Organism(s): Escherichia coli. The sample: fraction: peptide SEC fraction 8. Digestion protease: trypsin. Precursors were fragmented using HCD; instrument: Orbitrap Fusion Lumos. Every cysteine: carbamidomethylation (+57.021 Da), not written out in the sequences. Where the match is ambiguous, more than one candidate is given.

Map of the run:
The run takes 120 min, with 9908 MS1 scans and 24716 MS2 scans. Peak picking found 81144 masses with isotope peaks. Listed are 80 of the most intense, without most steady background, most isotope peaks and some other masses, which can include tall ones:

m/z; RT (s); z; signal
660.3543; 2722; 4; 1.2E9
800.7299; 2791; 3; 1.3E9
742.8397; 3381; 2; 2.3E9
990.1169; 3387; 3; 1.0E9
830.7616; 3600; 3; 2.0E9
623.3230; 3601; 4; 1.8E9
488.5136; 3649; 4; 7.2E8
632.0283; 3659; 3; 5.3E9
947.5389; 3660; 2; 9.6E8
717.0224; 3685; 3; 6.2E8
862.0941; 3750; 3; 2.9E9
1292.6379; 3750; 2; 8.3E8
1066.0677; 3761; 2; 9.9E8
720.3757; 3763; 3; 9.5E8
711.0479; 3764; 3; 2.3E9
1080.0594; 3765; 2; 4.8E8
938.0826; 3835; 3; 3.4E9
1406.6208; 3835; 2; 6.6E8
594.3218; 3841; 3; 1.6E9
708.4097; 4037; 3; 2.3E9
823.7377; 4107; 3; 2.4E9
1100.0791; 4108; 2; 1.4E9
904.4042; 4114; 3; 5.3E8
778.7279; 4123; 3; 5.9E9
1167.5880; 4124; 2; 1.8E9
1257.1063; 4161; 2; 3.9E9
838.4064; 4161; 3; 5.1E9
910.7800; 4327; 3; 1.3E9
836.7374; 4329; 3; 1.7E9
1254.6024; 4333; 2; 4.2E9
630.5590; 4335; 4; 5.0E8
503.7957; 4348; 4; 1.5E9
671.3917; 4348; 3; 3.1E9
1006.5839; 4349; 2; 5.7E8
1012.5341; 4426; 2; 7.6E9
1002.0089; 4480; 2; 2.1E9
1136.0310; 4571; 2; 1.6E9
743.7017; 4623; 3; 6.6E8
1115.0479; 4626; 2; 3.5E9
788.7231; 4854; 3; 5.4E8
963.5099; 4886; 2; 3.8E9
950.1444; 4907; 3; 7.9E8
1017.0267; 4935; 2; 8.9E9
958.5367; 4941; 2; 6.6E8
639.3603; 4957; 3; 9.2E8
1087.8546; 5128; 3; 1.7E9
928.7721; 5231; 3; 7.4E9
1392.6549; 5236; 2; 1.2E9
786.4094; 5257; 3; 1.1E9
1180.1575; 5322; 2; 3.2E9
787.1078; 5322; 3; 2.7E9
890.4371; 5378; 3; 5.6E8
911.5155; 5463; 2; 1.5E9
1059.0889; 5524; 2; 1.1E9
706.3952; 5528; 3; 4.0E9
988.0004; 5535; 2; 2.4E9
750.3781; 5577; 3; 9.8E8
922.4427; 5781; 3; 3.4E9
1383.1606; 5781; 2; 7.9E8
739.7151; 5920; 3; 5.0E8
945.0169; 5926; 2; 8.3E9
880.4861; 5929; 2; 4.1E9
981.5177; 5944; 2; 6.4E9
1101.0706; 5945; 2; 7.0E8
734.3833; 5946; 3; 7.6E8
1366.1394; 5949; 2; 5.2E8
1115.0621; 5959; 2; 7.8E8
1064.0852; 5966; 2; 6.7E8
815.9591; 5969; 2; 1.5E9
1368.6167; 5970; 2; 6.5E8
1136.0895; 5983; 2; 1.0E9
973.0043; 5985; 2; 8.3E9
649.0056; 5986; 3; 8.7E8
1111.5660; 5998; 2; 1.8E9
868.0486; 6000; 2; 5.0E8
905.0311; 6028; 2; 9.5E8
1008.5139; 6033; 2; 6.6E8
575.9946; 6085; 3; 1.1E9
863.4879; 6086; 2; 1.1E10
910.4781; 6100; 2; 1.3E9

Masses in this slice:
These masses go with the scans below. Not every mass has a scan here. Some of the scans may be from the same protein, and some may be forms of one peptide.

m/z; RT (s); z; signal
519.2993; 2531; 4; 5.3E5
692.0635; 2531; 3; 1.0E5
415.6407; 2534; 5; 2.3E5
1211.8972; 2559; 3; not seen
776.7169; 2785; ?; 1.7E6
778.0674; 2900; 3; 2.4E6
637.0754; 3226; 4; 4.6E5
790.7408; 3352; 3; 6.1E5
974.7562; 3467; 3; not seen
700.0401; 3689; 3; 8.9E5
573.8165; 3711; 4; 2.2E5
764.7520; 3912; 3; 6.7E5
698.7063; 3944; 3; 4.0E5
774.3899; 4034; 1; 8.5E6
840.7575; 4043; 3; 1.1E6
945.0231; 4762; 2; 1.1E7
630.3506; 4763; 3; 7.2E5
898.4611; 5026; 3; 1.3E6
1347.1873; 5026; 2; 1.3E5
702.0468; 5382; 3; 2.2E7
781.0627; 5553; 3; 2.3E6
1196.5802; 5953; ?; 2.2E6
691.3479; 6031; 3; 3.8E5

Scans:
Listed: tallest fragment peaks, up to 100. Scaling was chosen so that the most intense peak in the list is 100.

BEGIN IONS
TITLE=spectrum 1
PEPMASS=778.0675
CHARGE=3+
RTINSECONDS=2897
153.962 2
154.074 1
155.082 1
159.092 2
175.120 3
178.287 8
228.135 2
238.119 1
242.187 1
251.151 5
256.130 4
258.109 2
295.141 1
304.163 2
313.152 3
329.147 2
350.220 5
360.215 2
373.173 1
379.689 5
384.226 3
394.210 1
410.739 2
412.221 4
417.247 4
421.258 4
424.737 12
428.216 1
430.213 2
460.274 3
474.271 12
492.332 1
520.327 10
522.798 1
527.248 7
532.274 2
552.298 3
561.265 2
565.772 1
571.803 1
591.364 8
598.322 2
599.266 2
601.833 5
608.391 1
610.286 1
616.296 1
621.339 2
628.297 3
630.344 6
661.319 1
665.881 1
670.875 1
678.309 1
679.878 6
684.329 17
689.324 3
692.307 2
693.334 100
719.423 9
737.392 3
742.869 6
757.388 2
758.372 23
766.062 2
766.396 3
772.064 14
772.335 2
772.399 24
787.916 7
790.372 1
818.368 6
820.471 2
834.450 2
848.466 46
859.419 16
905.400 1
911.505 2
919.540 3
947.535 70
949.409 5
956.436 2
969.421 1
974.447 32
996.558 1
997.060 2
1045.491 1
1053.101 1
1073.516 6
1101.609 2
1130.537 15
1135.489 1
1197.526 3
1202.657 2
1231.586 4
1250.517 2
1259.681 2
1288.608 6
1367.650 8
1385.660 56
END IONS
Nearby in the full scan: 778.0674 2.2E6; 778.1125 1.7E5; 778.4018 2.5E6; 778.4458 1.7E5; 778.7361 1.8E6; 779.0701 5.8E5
Labelled peaks:
155.082	PG internal
175.120	y1
238.119	PGT-H2O internal
251.151	b2
256.130	PGT internal
258.109	QE internal
304.163	y2
313.152	PGTG internal
329.147	AQE internal
350.220	b3
360.215	b7++
373.173	TGVD internal
379.689	y6++
412.221	PGTGV internal
417.247	y3
421.258	b4
424.737	b8++
428.216	VAQE internal
430.213	y7++
474.271	b9++
492.332	a5
520.327	b5
522.798	b10++
527.248	PGTGVD internal
532.274	y4
565.772	y10++
591.364	b6
601.833	b12++
616.296	y11++
621.339	b13-H2O++
630.344	b13++
661.319	y5
670.875	b14-H2O++
679.878	b14++
684.329	y13-H2O++
693.334	y13++
719.423	b7
737.392	b15++
742.869	y14++
758.372	y6
772.064	prec-H2O+++
772.399	prec-NH3+++
787.916	b16++
820.471	a8
848.466	b8
859.419	y7
919.540	a9
947.535	b9
956.436	y8-H2O
974.447	y8
1073.516	y9
1101.609	b11
1130.537	y10
1202.657	b12
1231.586	y11
1259.681	b13
1288.608	y12
1367.650	y13-H2O
1385.660	y13
Rank 1: IHVAVAQEVPGTGVDTPEDLER
Chance of being right: 99%
Competing matches: none found
From: 3-deoxy-manno-octulosonate cytidylyltransferase (kdsB, P04951)
Probably mixed in: IGEVHDGAATMDWMEQEQER, 3+, precursor 778.01. Ions: y4 561.265, y5 689.324, y6 818.368, y7 949.409, y8 1135.489, b12 1197.526, y9 1250.517

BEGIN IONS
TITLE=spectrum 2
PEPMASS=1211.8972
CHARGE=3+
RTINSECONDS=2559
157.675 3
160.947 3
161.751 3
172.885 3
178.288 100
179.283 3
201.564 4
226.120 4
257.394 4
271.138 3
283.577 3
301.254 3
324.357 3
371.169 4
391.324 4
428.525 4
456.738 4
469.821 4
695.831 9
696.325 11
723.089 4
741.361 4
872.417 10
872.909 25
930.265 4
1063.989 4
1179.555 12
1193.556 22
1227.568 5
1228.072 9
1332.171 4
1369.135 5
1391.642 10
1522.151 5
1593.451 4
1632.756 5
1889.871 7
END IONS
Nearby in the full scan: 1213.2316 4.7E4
Labelled peaks: none
Rank 1: not identified

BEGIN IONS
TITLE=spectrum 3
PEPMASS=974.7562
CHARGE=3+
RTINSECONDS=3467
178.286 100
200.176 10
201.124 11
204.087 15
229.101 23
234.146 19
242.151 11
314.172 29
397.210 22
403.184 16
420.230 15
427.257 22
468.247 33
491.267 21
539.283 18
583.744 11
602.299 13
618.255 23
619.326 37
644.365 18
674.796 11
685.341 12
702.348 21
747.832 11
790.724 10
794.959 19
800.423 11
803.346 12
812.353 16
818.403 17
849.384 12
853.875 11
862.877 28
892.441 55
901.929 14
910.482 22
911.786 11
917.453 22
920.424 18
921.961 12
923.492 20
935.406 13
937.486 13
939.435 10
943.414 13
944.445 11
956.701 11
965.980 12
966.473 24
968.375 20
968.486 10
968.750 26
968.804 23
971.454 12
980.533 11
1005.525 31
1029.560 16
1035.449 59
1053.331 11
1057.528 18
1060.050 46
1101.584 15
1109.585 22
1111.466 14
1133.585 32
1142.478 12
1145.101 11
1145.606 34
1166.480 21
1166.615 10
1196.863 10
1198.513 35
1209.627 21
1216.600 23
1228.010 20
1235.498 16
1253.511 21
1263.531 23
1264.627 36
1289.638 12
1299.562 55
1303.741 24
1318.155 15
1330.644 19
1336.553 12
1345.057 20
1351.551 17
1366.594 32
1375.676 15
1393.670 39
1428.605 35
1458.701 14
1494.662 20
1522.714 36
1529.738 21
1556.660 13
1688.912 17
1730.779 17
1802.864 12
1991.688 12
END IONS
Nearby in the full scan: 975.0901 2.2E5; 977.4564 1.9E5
Labelled peaks:
234.146	y2
397.210	y3
468.247	y4
539.283	y5
583.744	b10++
618.255	b11-H2O++
674.796	b12-H2O++
702.348	y6
747.832	b13++
803.346	b14-H2O++
812.353	b14++
849.384	y7
853.875	b15-H2O++
862.877	b15++
920.424	y8
935.406	b16-H2O++
943.414	y16++
968.750	prec-H2O+++
971.454	y9-CH4SO
1035.449	y9
1166.480	b10
1198.513	y10
1228.010	b21++
1235.498	b11-H2O
1253.511	b11
1263.531	b22++
1299.562	y11
1336.553	b23-NH3++
1345.057	b23++
1366.594	b12
1428.605	y12
1494.662	b13
1556.660	y13
Rank 1: DAYSFHTSQESLQETYDAM[Oxidation]YAAYSK
Chance of being right: 99%
Competing matches: none found
From: Proline--tRNA ligase (proS, Q8X8W2)

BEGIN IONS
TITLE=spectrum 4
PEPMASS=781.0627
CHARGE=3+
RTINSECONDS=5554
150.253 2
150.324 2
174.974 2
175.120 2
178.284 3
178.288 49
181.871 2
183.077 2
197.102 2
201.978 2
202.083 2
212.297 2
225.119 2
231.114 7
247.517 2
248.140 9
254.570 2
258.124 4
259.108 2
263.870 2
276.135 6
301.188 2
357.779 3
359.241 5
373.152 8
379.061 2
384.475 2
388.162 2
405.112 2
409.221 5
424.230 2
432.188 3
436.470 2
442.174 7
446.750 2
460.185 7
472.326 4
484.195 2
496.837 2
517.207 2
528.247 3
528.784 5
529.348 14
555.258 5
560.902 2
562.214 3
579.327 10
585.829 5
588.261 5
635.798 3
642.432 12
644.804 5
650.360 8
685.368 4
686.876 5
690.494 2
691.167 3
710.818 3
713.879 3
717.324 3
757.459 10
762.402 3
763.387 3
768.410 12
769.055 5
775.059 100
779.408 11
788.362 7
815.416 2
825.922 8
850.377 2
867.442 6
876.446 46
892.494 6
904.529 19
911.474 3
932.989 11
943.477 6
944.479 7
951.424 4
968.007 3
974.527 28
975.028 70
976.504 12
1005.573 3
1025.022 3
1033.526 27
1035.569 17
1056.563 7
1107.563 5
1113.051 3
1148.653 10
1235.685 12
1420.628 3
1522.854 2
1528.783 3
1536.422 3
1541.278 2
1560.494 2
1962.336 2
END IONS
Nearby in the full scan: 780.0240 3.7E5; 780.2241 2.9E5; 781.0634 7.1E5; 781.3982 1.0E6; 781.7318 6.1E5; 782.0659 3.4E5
Labelled peaks:
175.120	y1
202.083	NS internal
248.140	a2
258.124	b2-H2O
259.108	b2-NH3
276.135	b2
359.241	y3
373.152	b3-NH3
388.162	YHS internal
460.185	b4-NH3
472.326	y4
517.207	TDYH internal
529.348	y5
588.261	b10-H2O++
642.432	y6
644.804	b11-H2O++
686.876	y12++
710.818	b12-NH3++
757.459	y7
768.410	y13++
775.059	prec-H2O+++
788.362	b7-H2O
825.922	y14++
850.377	b14++
867.442	y15-H2O++
876.446	y15++
904.529	y8
932.989	y16++
951.424	b8-H2O
976.504	y17++
1025.022	y18-NH3++
1033.526	y18++
1035.569	y9
1148.653	y10
1235.685	y11
1420.628	b12-NH3
Rank 1: QFNSITDYHSLMFDLGIIAR
Chance of being right: 99%
Competing matches: none found
From: Chromosome partition protein MukB (mukB, Q8XDG0)

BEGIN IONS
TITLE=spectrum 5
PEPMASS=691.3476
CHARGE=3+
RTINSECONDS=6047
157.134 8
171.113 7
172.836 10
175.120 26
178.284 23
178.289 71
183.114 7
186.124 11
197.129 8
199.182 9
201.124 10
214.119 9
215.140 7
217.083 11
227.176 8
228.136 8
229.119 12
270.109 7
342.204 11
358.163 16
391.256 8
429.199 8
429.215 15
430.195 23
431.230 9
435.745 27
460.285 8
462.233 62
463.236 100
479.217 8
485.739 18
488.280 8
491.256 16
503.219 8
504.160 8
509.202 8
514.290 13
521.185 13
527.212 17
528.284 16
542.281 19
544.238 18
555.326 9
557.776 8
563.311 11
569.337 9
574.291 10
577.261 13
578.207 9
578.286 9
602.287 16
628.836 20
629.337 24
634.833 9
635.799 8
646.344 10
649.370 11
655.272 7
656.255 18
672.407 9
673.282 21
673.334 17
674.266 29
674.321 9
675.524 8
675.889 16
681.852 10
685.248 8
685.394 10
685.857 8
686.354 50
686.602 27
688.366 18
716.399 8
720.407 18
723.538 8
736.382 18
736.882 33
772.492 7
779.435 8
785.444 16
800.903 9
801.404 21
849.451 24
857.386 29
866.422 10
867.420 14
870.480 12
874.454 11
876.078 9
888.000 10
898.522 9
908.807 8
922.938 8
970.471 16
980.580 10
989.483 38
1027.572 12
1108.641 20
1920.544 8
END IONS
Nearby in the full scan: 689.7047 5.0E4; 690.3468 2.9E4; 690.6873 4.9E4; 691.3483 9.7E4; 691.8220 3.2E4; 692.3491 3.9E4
Labelled peaks:
201.124	a2
229.119	b2
429.199	b7++
429.215	y7-NH3++
485.739	b8++
542.281	b9++
646.344	y5
857.386	b7
874.454	y7
970.471	b8
989.483	y8
Rank 1: DIRDPMELLDEVE[Methyl]NELK
Chance of being right: 20%
Competing matches: DIRDPMELLDEVENE[Methyl]LK - 20%; another sequence or form - 60%
Positional isomers that this scan does not fully resolve.
From: Peptide chain release factor 3 (prfC, P0A7I6), if the peptide is right

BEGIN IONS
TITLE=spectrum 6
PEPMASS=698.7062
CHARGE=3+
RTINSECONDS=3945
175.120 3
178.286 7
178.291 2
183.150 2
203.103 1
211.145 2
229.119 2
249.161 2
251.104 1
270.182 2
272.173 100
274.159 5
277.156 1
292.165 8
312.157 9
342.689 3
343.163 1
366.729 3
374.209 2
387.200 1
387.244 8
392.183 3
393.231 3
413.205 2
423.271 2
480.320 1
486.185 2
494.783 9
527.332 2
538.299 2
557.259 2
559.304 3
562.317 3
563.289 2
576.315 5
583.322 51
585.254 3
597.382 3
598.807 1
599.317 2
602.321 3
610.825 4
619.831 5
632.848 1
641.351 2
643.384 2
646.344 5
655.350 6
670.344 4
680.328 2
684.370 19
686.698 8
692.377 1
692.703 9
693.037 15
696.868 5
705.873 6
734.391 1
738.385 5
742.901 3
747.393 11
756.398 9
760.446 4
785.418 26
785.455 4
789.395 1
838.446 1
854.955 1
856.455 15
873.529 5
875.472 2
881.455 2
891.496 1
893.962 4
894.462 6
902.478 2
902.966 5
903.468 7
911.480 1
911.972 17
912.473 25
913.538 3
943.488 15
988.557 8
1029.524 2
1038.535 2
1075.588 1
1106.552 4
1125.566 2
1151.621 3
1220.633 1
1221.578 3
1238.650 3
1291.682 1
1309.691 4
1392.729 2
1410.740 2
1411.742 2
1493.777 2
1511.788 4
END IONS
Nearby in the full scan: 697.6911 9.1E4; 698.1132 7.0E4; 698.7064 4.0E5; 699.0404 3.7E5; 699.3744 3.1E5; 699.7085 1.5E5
Labelled peaks:
175.120	y1
183.150	LP-CO internal
203.103	TT internal
211.145	LP internal
229.119	LD internal
249.161	IY-CO internal
251.104	YS internal
272.173	y2
274.159	b2
277.156	IY internal
292.165	y5++
312.157	PVD internal
342.689	y6++
374.209	PIY internal
387.200	y3
387.244	b3
392.183	YLD internal
413.205	TPVD internal
494.783	b8++
576.315	b9++
583.322	y5
597.382	b5
602.321	PIYLD internal
610.825	b10-H2O++
619.831	b10++
646.344	b11-H2O++
655.350	b11++
684.370	y6
692.703	prec-H2O+++
693.037	prec-NH3+++
696.868	b12-H2O++
705.873	b12++
747.393	b13-H2O++
756.398	b13++
760.446	b6
785.418	y7
838.446	y8-H2O
856.455	y8
873.529	b7
902.966	b16-H2O++
903.468	b16-H2O++ M+1
911.972	b16++
912.473	b16++ M+1
943.488	y9
988.557	b8
1106.552	y10
1151.621	b9
1220.633	b10-H2O
1221.578	y11
1238.650	b10
1291.682	b11-H2O
1309.691	b11
1392.729	b12-H2O
1410.740	b12
1411.742	b12 M+1
1493.777	b13-H2O
1511.788	b13
Rank 1: MK[Methyl]LPIYLDYSATTPVDPR
Chance of being right: 85%
Competing matches: another sequence or form - 15%
From: Cysteine desulfurase IscS (iscS, P0A6B9)

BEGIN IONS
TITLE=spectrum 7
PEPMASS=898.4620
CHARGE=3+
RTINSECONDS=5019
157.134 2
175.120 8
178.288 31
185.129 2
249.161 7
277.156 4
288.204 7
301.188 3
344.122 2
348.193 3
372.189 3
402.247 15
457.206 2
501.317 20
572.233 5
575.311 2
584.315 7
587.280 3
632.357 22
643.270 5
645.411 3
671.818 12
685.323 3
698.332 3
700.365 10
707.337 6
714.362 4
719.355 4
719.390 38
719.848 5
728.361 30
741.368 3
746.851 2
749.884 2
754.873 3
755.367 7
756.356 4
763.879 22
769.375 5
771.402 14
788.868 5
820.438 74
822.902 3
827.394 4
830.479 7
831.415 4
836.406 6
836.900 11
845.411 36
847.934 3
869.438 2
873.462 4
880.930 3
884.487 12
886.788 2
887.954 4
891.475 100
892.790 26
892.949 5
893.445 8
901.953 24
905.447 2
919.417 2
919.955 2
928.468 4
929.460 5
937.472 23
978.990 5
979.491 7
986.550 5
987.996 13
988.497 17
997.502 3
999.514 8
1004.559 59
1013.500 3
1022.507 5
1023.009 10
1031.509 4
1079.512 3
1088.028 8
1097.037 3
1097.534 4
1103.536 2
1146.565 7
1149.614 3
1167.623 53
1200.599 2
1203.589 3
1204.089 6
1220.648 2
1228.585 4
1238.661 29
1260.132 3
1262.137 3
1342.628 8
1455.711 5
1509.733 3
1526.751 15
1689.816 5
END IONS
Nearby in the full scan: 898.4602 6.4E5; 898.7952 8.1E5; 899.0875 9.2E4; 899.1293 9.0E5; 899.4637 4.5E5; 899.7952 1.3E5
Labelled peaks:
157.134	LA-CO internal
175.120	y1
185.129	LA internal
249.161	YI-CO internal
277.156	YI internal
288.204	y2
344.122	GGDN internal
348.193	LAY internal
372.189	b3
402.247	y3
501.317	y4
575.311	y10-H2O++
584.315	y10++
587.280	b5
632.357	y5
671.818	b13++
700.365	b6
719.355	b14-H2O++
719.390	y6
719.848	b14-NH3++
728.361	b14++
754.873	b15-H2O++
755.367	b15-NH3++
763.879	b15++
771.402	b7
820.438	y7
836.406	b16-H2O++
836.900	b16-NH3++
845.411	b16++
847.934	y16++
873.462	y8-H2O
884.487	b8
891.475	y8
892.790	prec-NH3+++
892.949	b17-H2O++
893.445	b17-NH3++
901.953	b17++
905.447	y17++
928.468	b18-H2O++
937.472	b18++
978.990	b19-H2O++
979.491	b19-NH3++
986.550	y9-H2O
987.996	b19++
988.497	y19-H2O++
997.502	y19++
999.514	b9
1004.559	y9
1022.507	b20-H2O++
1023.009	b20-H2O++ M+1
1031.509	b20++
1088.028	b21-H2O++
1097.037	b21++
1097.534	b21++ M+1
1146.565	b22++
1149.614	y10-H2O
1167.623	y10
1203.589	b23++
1204.089	b23++ M+1
1220.648	y11-H2O
1228.585	b12
1238.661	y11
1260.132	b24++
1342.628	b13
1455.711	b14
1509.733	b15-NH3
1526.751	b15
1689.816	b16
Rank 1: KNESQLALDGGDNLAYIATSMVNLR
Chance of being right: 99%
Competing matches: none found
From: Peptide chain release factor 3 (prfC, P0A7I6)

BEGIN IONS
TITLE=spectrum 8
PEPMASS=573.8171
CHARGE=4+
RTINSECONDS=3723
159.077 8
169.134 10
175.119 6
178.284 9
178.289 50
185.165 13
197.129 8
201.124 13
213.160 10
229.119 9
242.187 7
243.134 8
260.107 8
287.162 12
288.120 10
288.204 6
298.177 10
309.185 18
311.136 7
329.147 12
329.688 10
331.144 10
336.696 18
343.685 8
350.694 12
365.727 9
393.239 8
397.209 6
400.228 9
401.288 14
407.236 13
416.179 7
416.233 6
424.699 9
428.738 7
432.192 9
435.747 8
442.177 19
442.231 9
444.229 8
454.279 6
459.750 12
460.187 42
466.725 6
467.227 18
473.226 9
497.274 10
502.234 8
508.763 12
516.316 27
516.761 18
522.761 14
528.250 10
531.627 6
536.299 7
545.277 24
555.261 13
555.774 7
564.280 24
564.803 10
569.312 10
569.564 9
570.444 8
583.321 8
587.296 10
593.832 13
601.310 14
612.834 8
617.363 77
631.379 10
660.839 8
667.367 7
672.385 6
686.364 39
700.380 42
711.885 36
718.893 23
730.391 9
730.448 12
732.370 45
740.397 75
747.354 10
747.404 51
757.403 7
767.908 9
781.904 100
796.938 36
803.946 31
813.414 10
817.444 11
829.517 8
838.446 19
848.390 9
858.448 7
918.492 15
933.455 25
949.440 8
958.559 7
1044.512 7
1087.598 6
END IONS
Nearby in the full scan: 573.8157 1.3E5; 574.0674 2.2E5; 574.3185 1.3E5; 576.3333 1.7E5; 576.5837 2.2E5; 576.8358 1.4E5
Labelled peaks:
175.119	y1
185.165	VL-CO internal
201.124	EV-CO internal
213.160	VL internal
229.119	EV internal
288.204	y2
309.185	y5++
350.694	b6++
365.727	y6++
401.288	y3
407.236	b7++
435.747	b8++
516.316	y4
531.627	y14+++
569.312	prec-H2O++++
569.564	prec-NH3++++
601.310	b5
612.834	y10++
617.363	y5
672.385	a6
700.380	b6
711.885	y12++
730.448	y6
732.370	b13++
740.397	y13++
781.904	b14++
796.938	y14++
829.517	y7
838.446	b15++
958.559	y8
1087.598	y9
Rank 1: GE[Methyl]RPFVLGPTHEEVITDLIR
Chance of being right: 55%
Competing matches: GER[Methyl]PFVLGPTHEEVITDLIR - 30%; another sequence or form - 15%
Positional isomers that this scan does not fully resolve.
From: Proline--tRNA ligase (proS, Q8X8W2)

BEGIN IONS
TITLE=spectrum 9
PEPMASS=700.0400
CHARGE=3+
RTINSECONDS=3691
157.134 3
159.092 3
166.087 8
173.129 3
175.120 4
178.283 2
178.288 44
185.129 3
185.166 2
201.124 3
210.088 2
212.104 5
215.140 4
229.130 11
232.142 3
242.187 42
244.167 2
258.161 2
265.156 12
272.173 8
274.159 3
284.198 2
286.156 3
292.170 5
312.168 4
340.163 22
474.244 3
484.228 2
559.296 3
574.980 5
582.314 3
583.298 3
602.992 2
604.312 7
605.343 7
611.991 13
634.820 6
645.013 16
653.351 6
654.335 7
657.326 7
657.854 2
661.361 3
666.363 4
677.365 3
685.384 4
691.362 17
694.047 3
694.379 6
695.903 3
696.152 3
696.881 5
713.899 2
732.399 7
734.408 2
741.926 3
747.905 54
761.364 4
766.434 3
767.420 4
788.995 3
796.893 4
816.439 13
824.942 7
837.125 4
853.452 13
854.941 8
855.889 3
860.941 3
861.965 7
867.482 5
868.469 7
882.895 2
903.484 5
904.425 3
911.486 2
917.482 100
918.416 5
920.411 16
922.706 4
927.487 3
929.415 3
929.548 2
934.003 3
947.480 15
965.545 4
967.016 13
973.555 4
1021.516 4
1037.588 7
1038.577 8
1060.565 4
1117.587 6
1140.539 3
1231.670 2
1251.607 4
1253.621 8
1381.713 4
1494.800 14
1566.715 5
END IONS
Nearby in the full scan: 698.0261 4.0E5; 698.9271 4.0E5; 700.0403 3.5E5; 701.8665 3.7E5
Labelled peaks:
166.087	y1
173.129	SI-CO internal
201.124	SI internal
212.104	PGG internal
242.187	b2
265.156	y2
340.163	PGGQ internal
604.312	y6
634.820	b11++
691.362	b12++
747.905	b13++
824.942	b15++
853.452	b16++
917.482	b17++
967.016	b18++
1251.607	b11-NH3
1381.713	b12
1494.800	b13
Rank 1: LKPGQDSIHYEILPGGQVF
Chance of being right: 90%
Competing matches: none found
From: Antitoxin PrlF (prlF, P15373)

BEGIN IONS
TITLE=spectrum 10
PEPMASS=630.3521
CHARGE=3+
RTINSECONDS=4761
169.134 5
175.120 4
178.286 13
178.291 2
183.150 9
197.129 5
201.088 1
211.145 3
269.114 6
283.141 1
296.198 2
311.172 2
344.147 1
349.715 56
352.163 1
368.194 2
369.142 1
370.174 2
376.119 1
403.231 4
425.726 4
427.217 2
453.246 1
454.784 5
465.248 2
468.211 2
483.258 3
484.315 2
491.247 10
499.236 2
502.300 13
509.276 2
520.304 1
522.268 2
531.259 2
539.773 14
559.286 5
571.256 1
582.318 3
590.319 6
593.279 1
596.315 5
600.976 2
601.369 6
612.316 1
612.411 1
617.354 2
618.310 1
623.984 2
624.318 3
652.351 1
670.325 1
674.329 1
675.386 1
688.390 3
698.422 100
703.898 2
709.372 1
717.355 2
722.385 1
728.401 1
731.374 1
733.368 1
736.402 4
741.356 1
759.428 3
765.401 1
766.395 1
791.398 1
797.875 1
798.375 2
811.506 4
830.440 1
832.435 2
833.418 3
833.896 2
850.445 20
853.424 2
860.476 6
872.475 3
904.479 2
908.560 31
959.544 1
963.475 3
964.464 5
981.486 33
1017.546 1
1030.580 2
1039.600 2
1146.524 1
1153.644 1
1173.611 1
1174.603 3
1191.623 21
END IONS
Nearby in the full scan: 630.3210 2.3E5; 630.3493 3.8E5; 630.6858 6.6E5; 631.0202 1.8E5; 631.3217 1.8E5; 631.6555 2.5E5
Labelled peaks:
169.134	PV-CO internal
175.120	y1
183.150	PI-CO internal
197.129	PV internal
211.145	PI internal
283.141	b4
296.198	PVV internal
311.172	PVN internal
349.715	y6++
352.163	b5-H2O
368.194	GPVN internal
370.174	b5
403.231	y3
454.784	y8++
465.248	b6-H2O
483.258	b6
502.300	y4
509.276	PGSLGP internal
520.304	y9++
522.268	b7-H2O
601.369	y5
652.351	PVNMPI internal
675.386	y12++
698.422	y6
703.898	y13++
736.402	b9
811.506	y7
832.435	b10-H2O
833.418	b10-NH3
850.445	b10
872.475	y17-NH3++
908.560	y8
963.475	b11-H2O
964.464	b11-NH3
981.486	b11
1039.600	y9
1153.644	y10
1173.611	b13-H2O
1174.603	b13-NH3
1191.623	b13
Rank 1: AGPGSLGPVNMPIPVVIDR
Chance of being right: 99%
Competing matches: none found
From: Proline--tRNA ligase (proS, Q8X8W2)

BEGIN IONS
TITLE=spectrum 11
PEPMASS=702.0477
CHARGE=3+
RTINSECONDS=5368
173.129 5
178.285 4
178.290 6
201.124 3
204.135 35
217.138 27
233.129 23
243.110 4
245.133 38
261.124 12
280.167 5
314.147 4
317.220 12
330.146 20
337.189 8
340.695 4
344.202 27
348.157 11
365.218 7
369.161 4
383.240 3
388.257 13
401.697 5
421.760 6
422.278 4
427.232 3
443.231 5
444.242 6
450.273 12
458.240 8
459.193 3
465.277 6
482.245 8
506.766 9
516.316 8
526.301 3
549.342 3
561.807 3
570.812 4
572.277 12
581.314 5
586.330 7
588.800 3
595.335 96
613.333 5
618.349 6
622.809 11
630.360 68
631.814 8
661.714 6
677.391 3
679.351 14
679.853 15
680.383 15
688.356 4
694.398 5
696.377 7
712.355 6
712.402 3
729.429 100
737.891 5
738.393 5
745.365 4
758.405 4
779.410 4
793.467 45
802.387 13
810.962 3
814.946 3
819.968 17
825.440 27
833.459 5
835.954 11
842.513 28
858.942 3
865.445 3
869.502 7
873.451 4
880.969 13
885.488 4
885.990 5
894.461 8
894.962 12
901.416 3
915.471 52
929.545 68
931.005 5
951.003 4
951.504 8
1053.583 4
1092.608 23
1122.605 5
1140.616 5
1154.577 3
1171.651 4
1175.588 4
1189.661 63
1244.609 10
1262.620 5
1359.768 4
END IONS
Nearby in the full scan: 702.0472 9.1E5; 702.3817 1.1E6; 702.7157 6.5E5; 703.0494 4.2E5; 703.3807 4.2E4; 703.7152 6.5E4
Labelled peaks:
365.218	y6++
421.760	y7++
458.240	b7++
572.277	b4
586.330	y10-H2O++
595.335	y10++
622.809	b10-H2O++
631.814	b10++
679.351	b11-H2O++
679.853	b11-H2O++ M+1
688.356	b11++
696.377	prec-NH3+++
712.402	y6-NH3
729.429	y6
758.405	y13-NH3++
842.513	y7
915.471	b7
1171.651	y10-H2O
1189.661	y10
1244.609	b10-H2O
1262.620	b10
Rank 1: KEWQELTM[Oxidation]SLLPRDITK
Chance of being right: 20%
Competing matches: KEWQELTM[Oxidation]LSLPRDITK - 10%; another sequence or form - 70%
These differ by one swap of neighbours.
From: Inner membrane protein (yhgE, Q8X734), if the peptide is right

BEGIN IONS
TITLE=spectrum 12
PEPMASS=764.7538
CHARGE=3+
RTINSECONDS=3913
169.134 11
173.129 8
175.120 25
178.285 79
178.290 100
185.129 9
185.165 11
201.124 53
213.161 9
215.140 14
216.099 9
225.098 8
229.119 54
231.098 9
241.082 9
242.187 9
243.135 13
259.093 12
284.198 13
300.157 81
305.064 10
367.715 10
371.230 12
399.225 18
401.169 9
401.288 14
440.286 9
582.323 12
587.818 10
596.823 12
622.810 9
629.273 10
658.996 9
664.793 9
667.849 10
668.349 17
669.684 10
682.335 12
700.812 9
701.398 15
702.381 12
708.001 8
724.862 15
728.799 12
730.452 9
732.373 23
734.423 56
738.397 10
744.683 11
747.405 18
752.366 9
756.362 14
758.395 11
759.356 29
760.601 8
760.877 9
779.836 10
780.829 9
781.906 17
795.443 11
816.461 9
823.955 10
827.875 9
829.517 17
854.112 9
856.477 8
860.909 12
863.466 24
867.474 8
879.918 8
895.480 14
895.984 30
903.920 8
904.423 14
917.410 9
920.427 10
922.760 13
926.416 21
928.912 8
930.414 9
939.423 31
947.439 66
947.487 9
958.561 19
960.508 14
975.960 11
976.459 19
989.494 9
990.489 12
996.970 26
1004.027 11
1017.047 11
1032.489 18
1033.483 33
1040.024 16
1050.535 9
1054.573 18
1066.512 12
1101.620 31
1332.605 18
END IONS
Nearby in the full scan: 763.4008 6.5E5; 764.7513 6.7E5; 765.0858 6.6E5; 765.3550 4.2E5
Labelled peaks:
175.120	y1
401.288	y3
667.849	b12++
668.349	b6-H2O
730.452	y6
732.373	b13++
738.397	y13-H2O++
747.405	y13++
781.906	b14++
829.517	y7
856.477	b8
958.561	y8
1054.573	b10
1101.620	y9
Rank 1: GERPFVLGPTHE[Methyl]EVITDLIR
Chance of being right: 40%
Competing matches: another sequence or form - 60%
From: Proline--tRNA ligase (proS, Q8X8W2), if the peptide is right

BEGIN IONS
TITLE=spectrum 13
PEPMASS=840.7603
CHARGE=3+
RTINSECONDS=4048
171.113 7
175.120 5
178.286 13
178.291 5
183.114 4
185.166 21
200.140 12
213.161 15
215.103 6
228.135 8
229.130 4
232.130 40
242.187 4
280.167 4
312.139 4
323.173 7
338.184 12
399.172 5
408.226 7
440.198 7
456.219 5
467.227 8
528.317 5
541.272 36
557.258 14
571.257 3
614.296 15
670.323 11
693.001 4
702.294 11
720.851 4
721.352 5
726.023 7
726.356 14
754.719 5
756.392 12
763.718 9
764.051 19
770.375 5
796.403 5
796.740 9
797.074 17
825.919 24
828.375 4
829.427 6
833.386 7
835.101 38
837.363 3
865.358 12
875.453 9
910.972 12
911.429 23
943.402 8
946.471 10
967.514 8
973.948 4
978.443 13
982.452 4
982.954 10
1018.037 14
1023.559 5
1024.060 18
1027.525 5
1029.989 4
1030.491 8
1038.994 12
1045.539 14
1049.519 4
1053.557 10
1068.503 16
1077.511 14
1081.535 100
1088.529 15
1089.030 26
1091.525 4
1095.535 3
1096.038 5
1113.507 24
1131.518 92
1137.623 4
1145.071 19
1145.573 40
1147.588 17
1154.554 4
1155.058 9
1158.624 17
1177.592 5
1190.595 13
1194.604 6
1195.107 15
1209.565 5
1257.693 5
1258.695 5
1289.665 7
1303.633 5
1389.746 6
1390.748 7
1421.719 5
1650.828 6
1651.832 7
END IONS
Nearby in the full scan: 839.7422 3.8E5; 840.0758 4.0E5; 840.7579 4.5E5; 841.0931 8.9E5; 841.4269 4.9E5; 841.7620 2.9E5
Labelled peaks:
183.114	a2
528.317	y5
720.851	y13++
721.352	y13++ M+1
825.919	y15++
875.453	y16++
910.972	y17++
967.514	y18++
1018.037	y19++
1053.557	y20++
1303.633	y12
1650.828	y15
1651.832	y15 M+1
Rank 1: [Gln->pyro-Glu]-QVGM[Oxidation]ATLAVPIHNAEEAFNPNAVK
Chance of being right: 90%
Competing matches: none found
From: 3-deoxy-manno-octulosonate cytidylyltransferase (kdsB, P04951)

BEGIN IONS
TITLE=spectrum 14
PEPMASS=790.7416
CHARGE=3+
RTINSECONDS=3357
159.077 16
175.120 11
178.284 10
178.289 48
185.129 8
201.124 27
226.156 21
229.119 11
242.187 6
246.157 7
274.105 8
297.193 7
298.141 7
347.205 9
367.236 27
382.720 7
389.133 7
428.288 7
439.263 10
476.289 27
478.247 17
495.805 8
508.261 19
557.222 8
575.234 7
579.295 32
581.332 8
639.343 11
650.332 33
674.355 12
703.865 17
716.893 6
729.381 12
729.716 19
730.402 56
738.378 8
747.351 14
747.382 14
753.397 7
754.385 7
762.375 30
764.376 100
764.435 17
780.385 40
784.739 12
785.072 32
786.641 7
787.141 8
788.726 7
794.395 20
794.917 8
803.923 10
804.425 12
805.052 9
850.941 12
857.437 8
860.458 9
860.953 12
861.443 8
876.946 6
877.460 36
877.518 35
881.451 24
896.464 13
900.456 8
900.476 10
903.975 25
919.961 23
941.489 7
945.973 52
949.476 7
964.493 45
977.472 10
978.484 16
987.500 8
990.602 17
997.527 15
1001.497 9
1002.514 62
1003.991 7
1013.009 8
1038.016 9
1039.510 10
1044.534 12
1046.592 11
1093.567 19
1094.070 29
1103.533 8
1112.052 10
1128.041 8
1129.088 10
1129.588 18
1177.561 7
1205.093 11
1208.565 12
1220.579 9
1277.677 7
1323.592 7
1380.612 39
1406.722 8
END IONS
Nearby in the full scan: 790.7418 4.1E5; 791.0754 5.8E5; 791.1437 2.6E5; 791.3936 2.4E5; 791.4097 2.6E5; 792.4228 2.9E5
Labelled peaks:
175.120	y1
246.157	y2
297.193	b3
347.205	y3
382.720	b8++
439.263	b9++
478.247	y4
495.805	b10++
579.295	y5
581.332	PGAELL internal
639.343	b13++
650.332	y6
703.865	b14++
738.378	b15-H2O++
747.351	y14++
747.382	b15++
764.376	y7
764.435	b8
784.739	prec-H2O+++
785.072	prec-NH3+++
794.917	b16-H2O++
803.923	b16++
804.425	b16++ M+1
860.953	b17++
877.460	y8
877.518	b9
896.464	b18++
964.493	y9
990.602	b10
1003.991	b20-NH3++
1208.565	y11
1277.677	b13
1323.592	y12
1380.612	y13
1406.722	b14
Rank 1: APKPGAELLLGDDESINATMTAR
Chance of being right: 99%
Competing matches: none found
From: S-adenosylmethionine:tRNA ribosyltransferase-isomerase (queA, P0A7G0)

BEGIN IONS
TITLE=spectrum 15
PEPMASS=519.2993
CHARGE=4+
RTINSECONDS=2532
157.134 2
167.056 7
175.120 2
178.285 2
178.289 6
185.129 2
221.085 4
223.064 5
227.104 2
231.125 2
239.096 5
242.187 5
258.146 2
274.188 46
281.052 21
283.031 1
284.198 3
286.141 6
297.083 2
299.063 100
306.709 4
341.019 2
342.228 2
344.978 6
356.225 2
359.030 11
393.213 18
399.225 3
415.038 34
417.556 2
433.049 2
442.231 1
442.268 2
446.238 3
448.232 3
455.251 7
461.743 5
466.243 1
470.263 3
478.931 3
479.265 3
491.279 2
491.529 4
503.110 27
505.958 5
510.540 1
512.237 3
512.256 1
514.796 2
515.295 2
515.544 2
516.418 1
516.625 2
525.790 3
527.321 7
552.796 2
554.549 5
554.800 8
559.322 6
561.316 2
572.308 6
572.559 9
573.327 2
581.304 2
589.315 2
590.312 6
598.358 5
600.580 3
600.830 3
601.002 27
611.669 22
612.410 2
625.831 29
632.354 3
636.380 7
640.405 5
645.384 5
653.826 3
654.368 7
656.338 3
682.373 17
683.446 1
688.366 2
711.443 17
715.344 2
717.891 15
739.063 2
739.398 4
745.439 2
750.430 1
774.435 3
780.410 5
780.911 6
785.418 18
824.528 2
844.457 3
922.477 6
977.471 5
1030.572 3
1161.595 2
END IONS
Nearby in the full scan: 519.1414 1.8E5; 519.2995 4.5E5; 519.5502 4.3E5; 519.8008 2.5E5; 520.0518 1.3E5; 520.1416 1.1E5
Labelled peaks:
157.134	LA-CO internal
175.120	y1
185.129	LA internal
227.104	PE internal
242.187	b2
258.146	EK internal
274.188	y2
284.198	GLL internal
286.141	DGL internal
356.225	b7++
393.213	y7++
399.225	DGLL internal
417.556	y11+++
442.268	IAEK internal
446.238	y4
455.251	y12+++
461.743	y8++
466.243	AEKH internal
478.931	y13+++
479.265	y13+++ M+1
505.958	b14+++
512.237	PEIGD internal
514.796	prec-H2O++++
516.625	y14+++
525.790	y9++
527.321	b5
559.322	y5
573.327	y16+++
581.304	y10-H2O++
590.312	y10++
601.002	b17+++
611.669	y17+++
612.410	a6
625.831	y11++
636.380	b12-H2O++
640.405	b6
645.384	b12++
654.368	y18+++
682.373	y12++
683.446	a7
688.366	y6
711.443	b7
717.891	y13++
774.435	y14++
785.418	y7
824.528	b8
922.477	y8
Rank 1: LKDGLLAIAEKHPEIGDVR
Chance of being right: 99%
Competing matches: none found
From: 4-aminobutyrate aminotransferase GabT (gabT, P22256)

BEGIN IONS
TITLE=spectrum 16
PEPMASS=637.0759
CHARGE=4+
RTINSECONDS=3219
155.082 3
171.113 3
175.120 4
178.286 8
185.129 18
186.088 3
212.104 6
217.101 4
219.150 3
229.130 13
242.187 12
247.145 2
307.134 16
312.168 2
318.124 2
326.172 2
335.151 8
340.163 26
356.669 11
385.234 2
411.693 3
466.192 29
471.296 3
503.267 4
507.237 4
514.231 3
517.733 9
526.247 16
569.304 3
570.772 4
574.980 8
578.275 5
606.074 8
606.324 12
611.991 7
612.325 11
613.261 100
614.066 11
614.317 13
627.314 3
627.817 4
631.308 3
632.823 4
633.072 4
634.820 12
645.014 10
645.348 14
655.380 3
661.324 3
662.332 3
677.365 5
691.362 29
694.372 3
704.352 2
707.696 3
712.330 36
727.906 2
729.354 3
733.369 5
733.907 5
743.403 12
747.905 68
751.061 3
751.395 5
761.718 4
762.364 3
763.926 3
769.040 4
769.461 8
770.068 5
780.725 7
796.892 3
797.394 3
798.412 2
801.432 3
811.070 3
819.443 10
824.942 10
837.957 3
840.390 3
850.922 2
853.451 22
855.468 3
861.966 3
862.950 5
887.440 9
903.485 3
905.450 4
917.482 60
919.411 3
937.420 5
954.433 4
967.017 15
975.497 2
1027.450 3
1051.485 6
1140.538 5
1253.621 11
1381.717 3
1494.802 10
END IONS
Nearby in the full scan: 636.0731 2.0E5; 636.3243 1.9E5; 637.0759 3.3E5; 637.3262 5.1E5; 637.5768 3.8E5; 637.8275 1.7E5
Relative to scan 9, this peptide measures about 447.18 Da heavier. The peaks in common include that scan's b12, b12++, b13, b13++, b15++, b16++, b17++ and b18++. Shifted by that mass: scan 9's y1 to 613.261 (y4 here), y2 to 712.330 (y5 here), y6 to 1051.485 (y9 here).
Labelled peaks:
155.082	PG internal
175.120	y1
186.088	GQ internal
212.104	PGG internal
219.150	VF-CO internal
242.187	b2
247.145	VF internal
307.134	y4++
318.124	y2-NH3
335.151	y2
340.163	PGGQ internal
356.669	y5++
466.192	y3
517.733	y9-NH3++
526.247	y9++
569.304	b16+++
611.991	b17+++
612.325	b17+++ M+1
613.261	y4
632.823	prec-NH3++++
633.072	prec-NH3++++ M+1
634.820	b11++
645.014	b18+++
645.348	b18+++ M+1
691.362	b12++
712.330	y5
747.905	b13++
824.942	b15++
840.390	y6
853.451	b16++
917.482	b17++
954.433	y8
967.017	b18++
1051.485	y9
1381.717	b12
1494.802	b13
Rank 1: LKPGQDSIHYEILPGGQVFMCR
Chance of being right: 99%
Competing matches: none found
From: Antitoxin PrlF (prlF, P15373)

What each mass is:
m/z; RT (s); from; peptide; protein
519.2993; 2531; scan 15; LKDGLLAIAEKHPEIGDVR; gabT
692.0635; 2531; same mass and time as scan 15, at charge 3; LKDGLLAIAEKHPEIGDVR; gabT
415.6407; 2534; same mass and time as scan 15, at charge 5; LKDGLLAIAEKHPEIGDVR; gabT
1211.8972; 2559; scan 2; no label; -
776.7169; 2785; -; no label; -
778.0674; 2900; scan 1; IHVAVAQEVPGTGVDTPEDLER; kdsB
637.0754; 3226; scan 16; LKPGQDSIHYEILPGGQVFMCR; prlF
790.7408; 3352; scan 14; APKPGAELLLGDDESINATMTAR; queA
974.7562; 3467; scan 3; DAYSFHTSQESLQETYDAM[Oxidation]YAAYSK; proS
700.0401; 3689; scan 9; LKPGQDSIHYEILPGGQVF; prlF
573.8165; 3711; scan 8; GE[Methyl]RPFVLGPTHEEVITDLIR (site uncertain); proS
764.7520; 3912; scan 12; GERPFVLGPTHE[Methyl]EVITDLIR (only a guess); proS, if the peptide is right
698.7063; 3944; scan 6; MK[Methyl]LPIYLDYSATTPVDPR; iscS
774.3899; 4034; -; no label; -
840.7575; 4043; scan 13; [Gln->pyro-Glu]-QVGM[Oxidation]ATLAVPIHNAEEAFNPNAVK; kdsB
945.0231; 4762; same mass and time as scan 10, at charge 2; AGPGSLGPVNMPIPVVIDR; proS
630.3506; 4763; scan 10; AGPGSLGPVNMPIPVVIDR; proS
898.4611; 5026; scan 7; KNESQLALDGGDNLAYIATSMVNLR; prfC
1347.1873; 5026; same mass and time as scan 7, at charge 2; KNESQLALDGGDNLAYIATSMVNLR; prfC
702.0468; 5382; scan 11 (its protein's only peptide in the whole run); KEWQELTM[Oxidation]SLLPRDITK (only a guess); yhgE, if the peptide is right (rests on one peptide)
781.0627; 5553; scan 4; QFNSITDYHSLMFDLGIIAR; mukB
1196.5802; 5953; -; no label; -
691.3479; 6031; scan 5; DIRDPMELLDEVE[Methyl]NELK (only a guess); prfC, if the peptide is right

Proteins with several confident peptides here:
- Scans 1 and 13: 2 peptides of 3-deoxy-manno-octulosonate cytidylyltransferase (kdsB, P04951). These scans cover residues 120-143 and 221-242 of its 248 residues.
- Scans 3, 8 and 10: 3 peptides of Proline--tRNA ligase (proS, Q8X8W2). These scans cover residues 100-119, 159-183 and 333-351 of its 572 residues. Scan 12 may belong here too.
- Scans 9 and 16: 2 peptides of Antitoxin PrlF (prlF, P15373). These scans cover residues 35-56 of its 111 residues.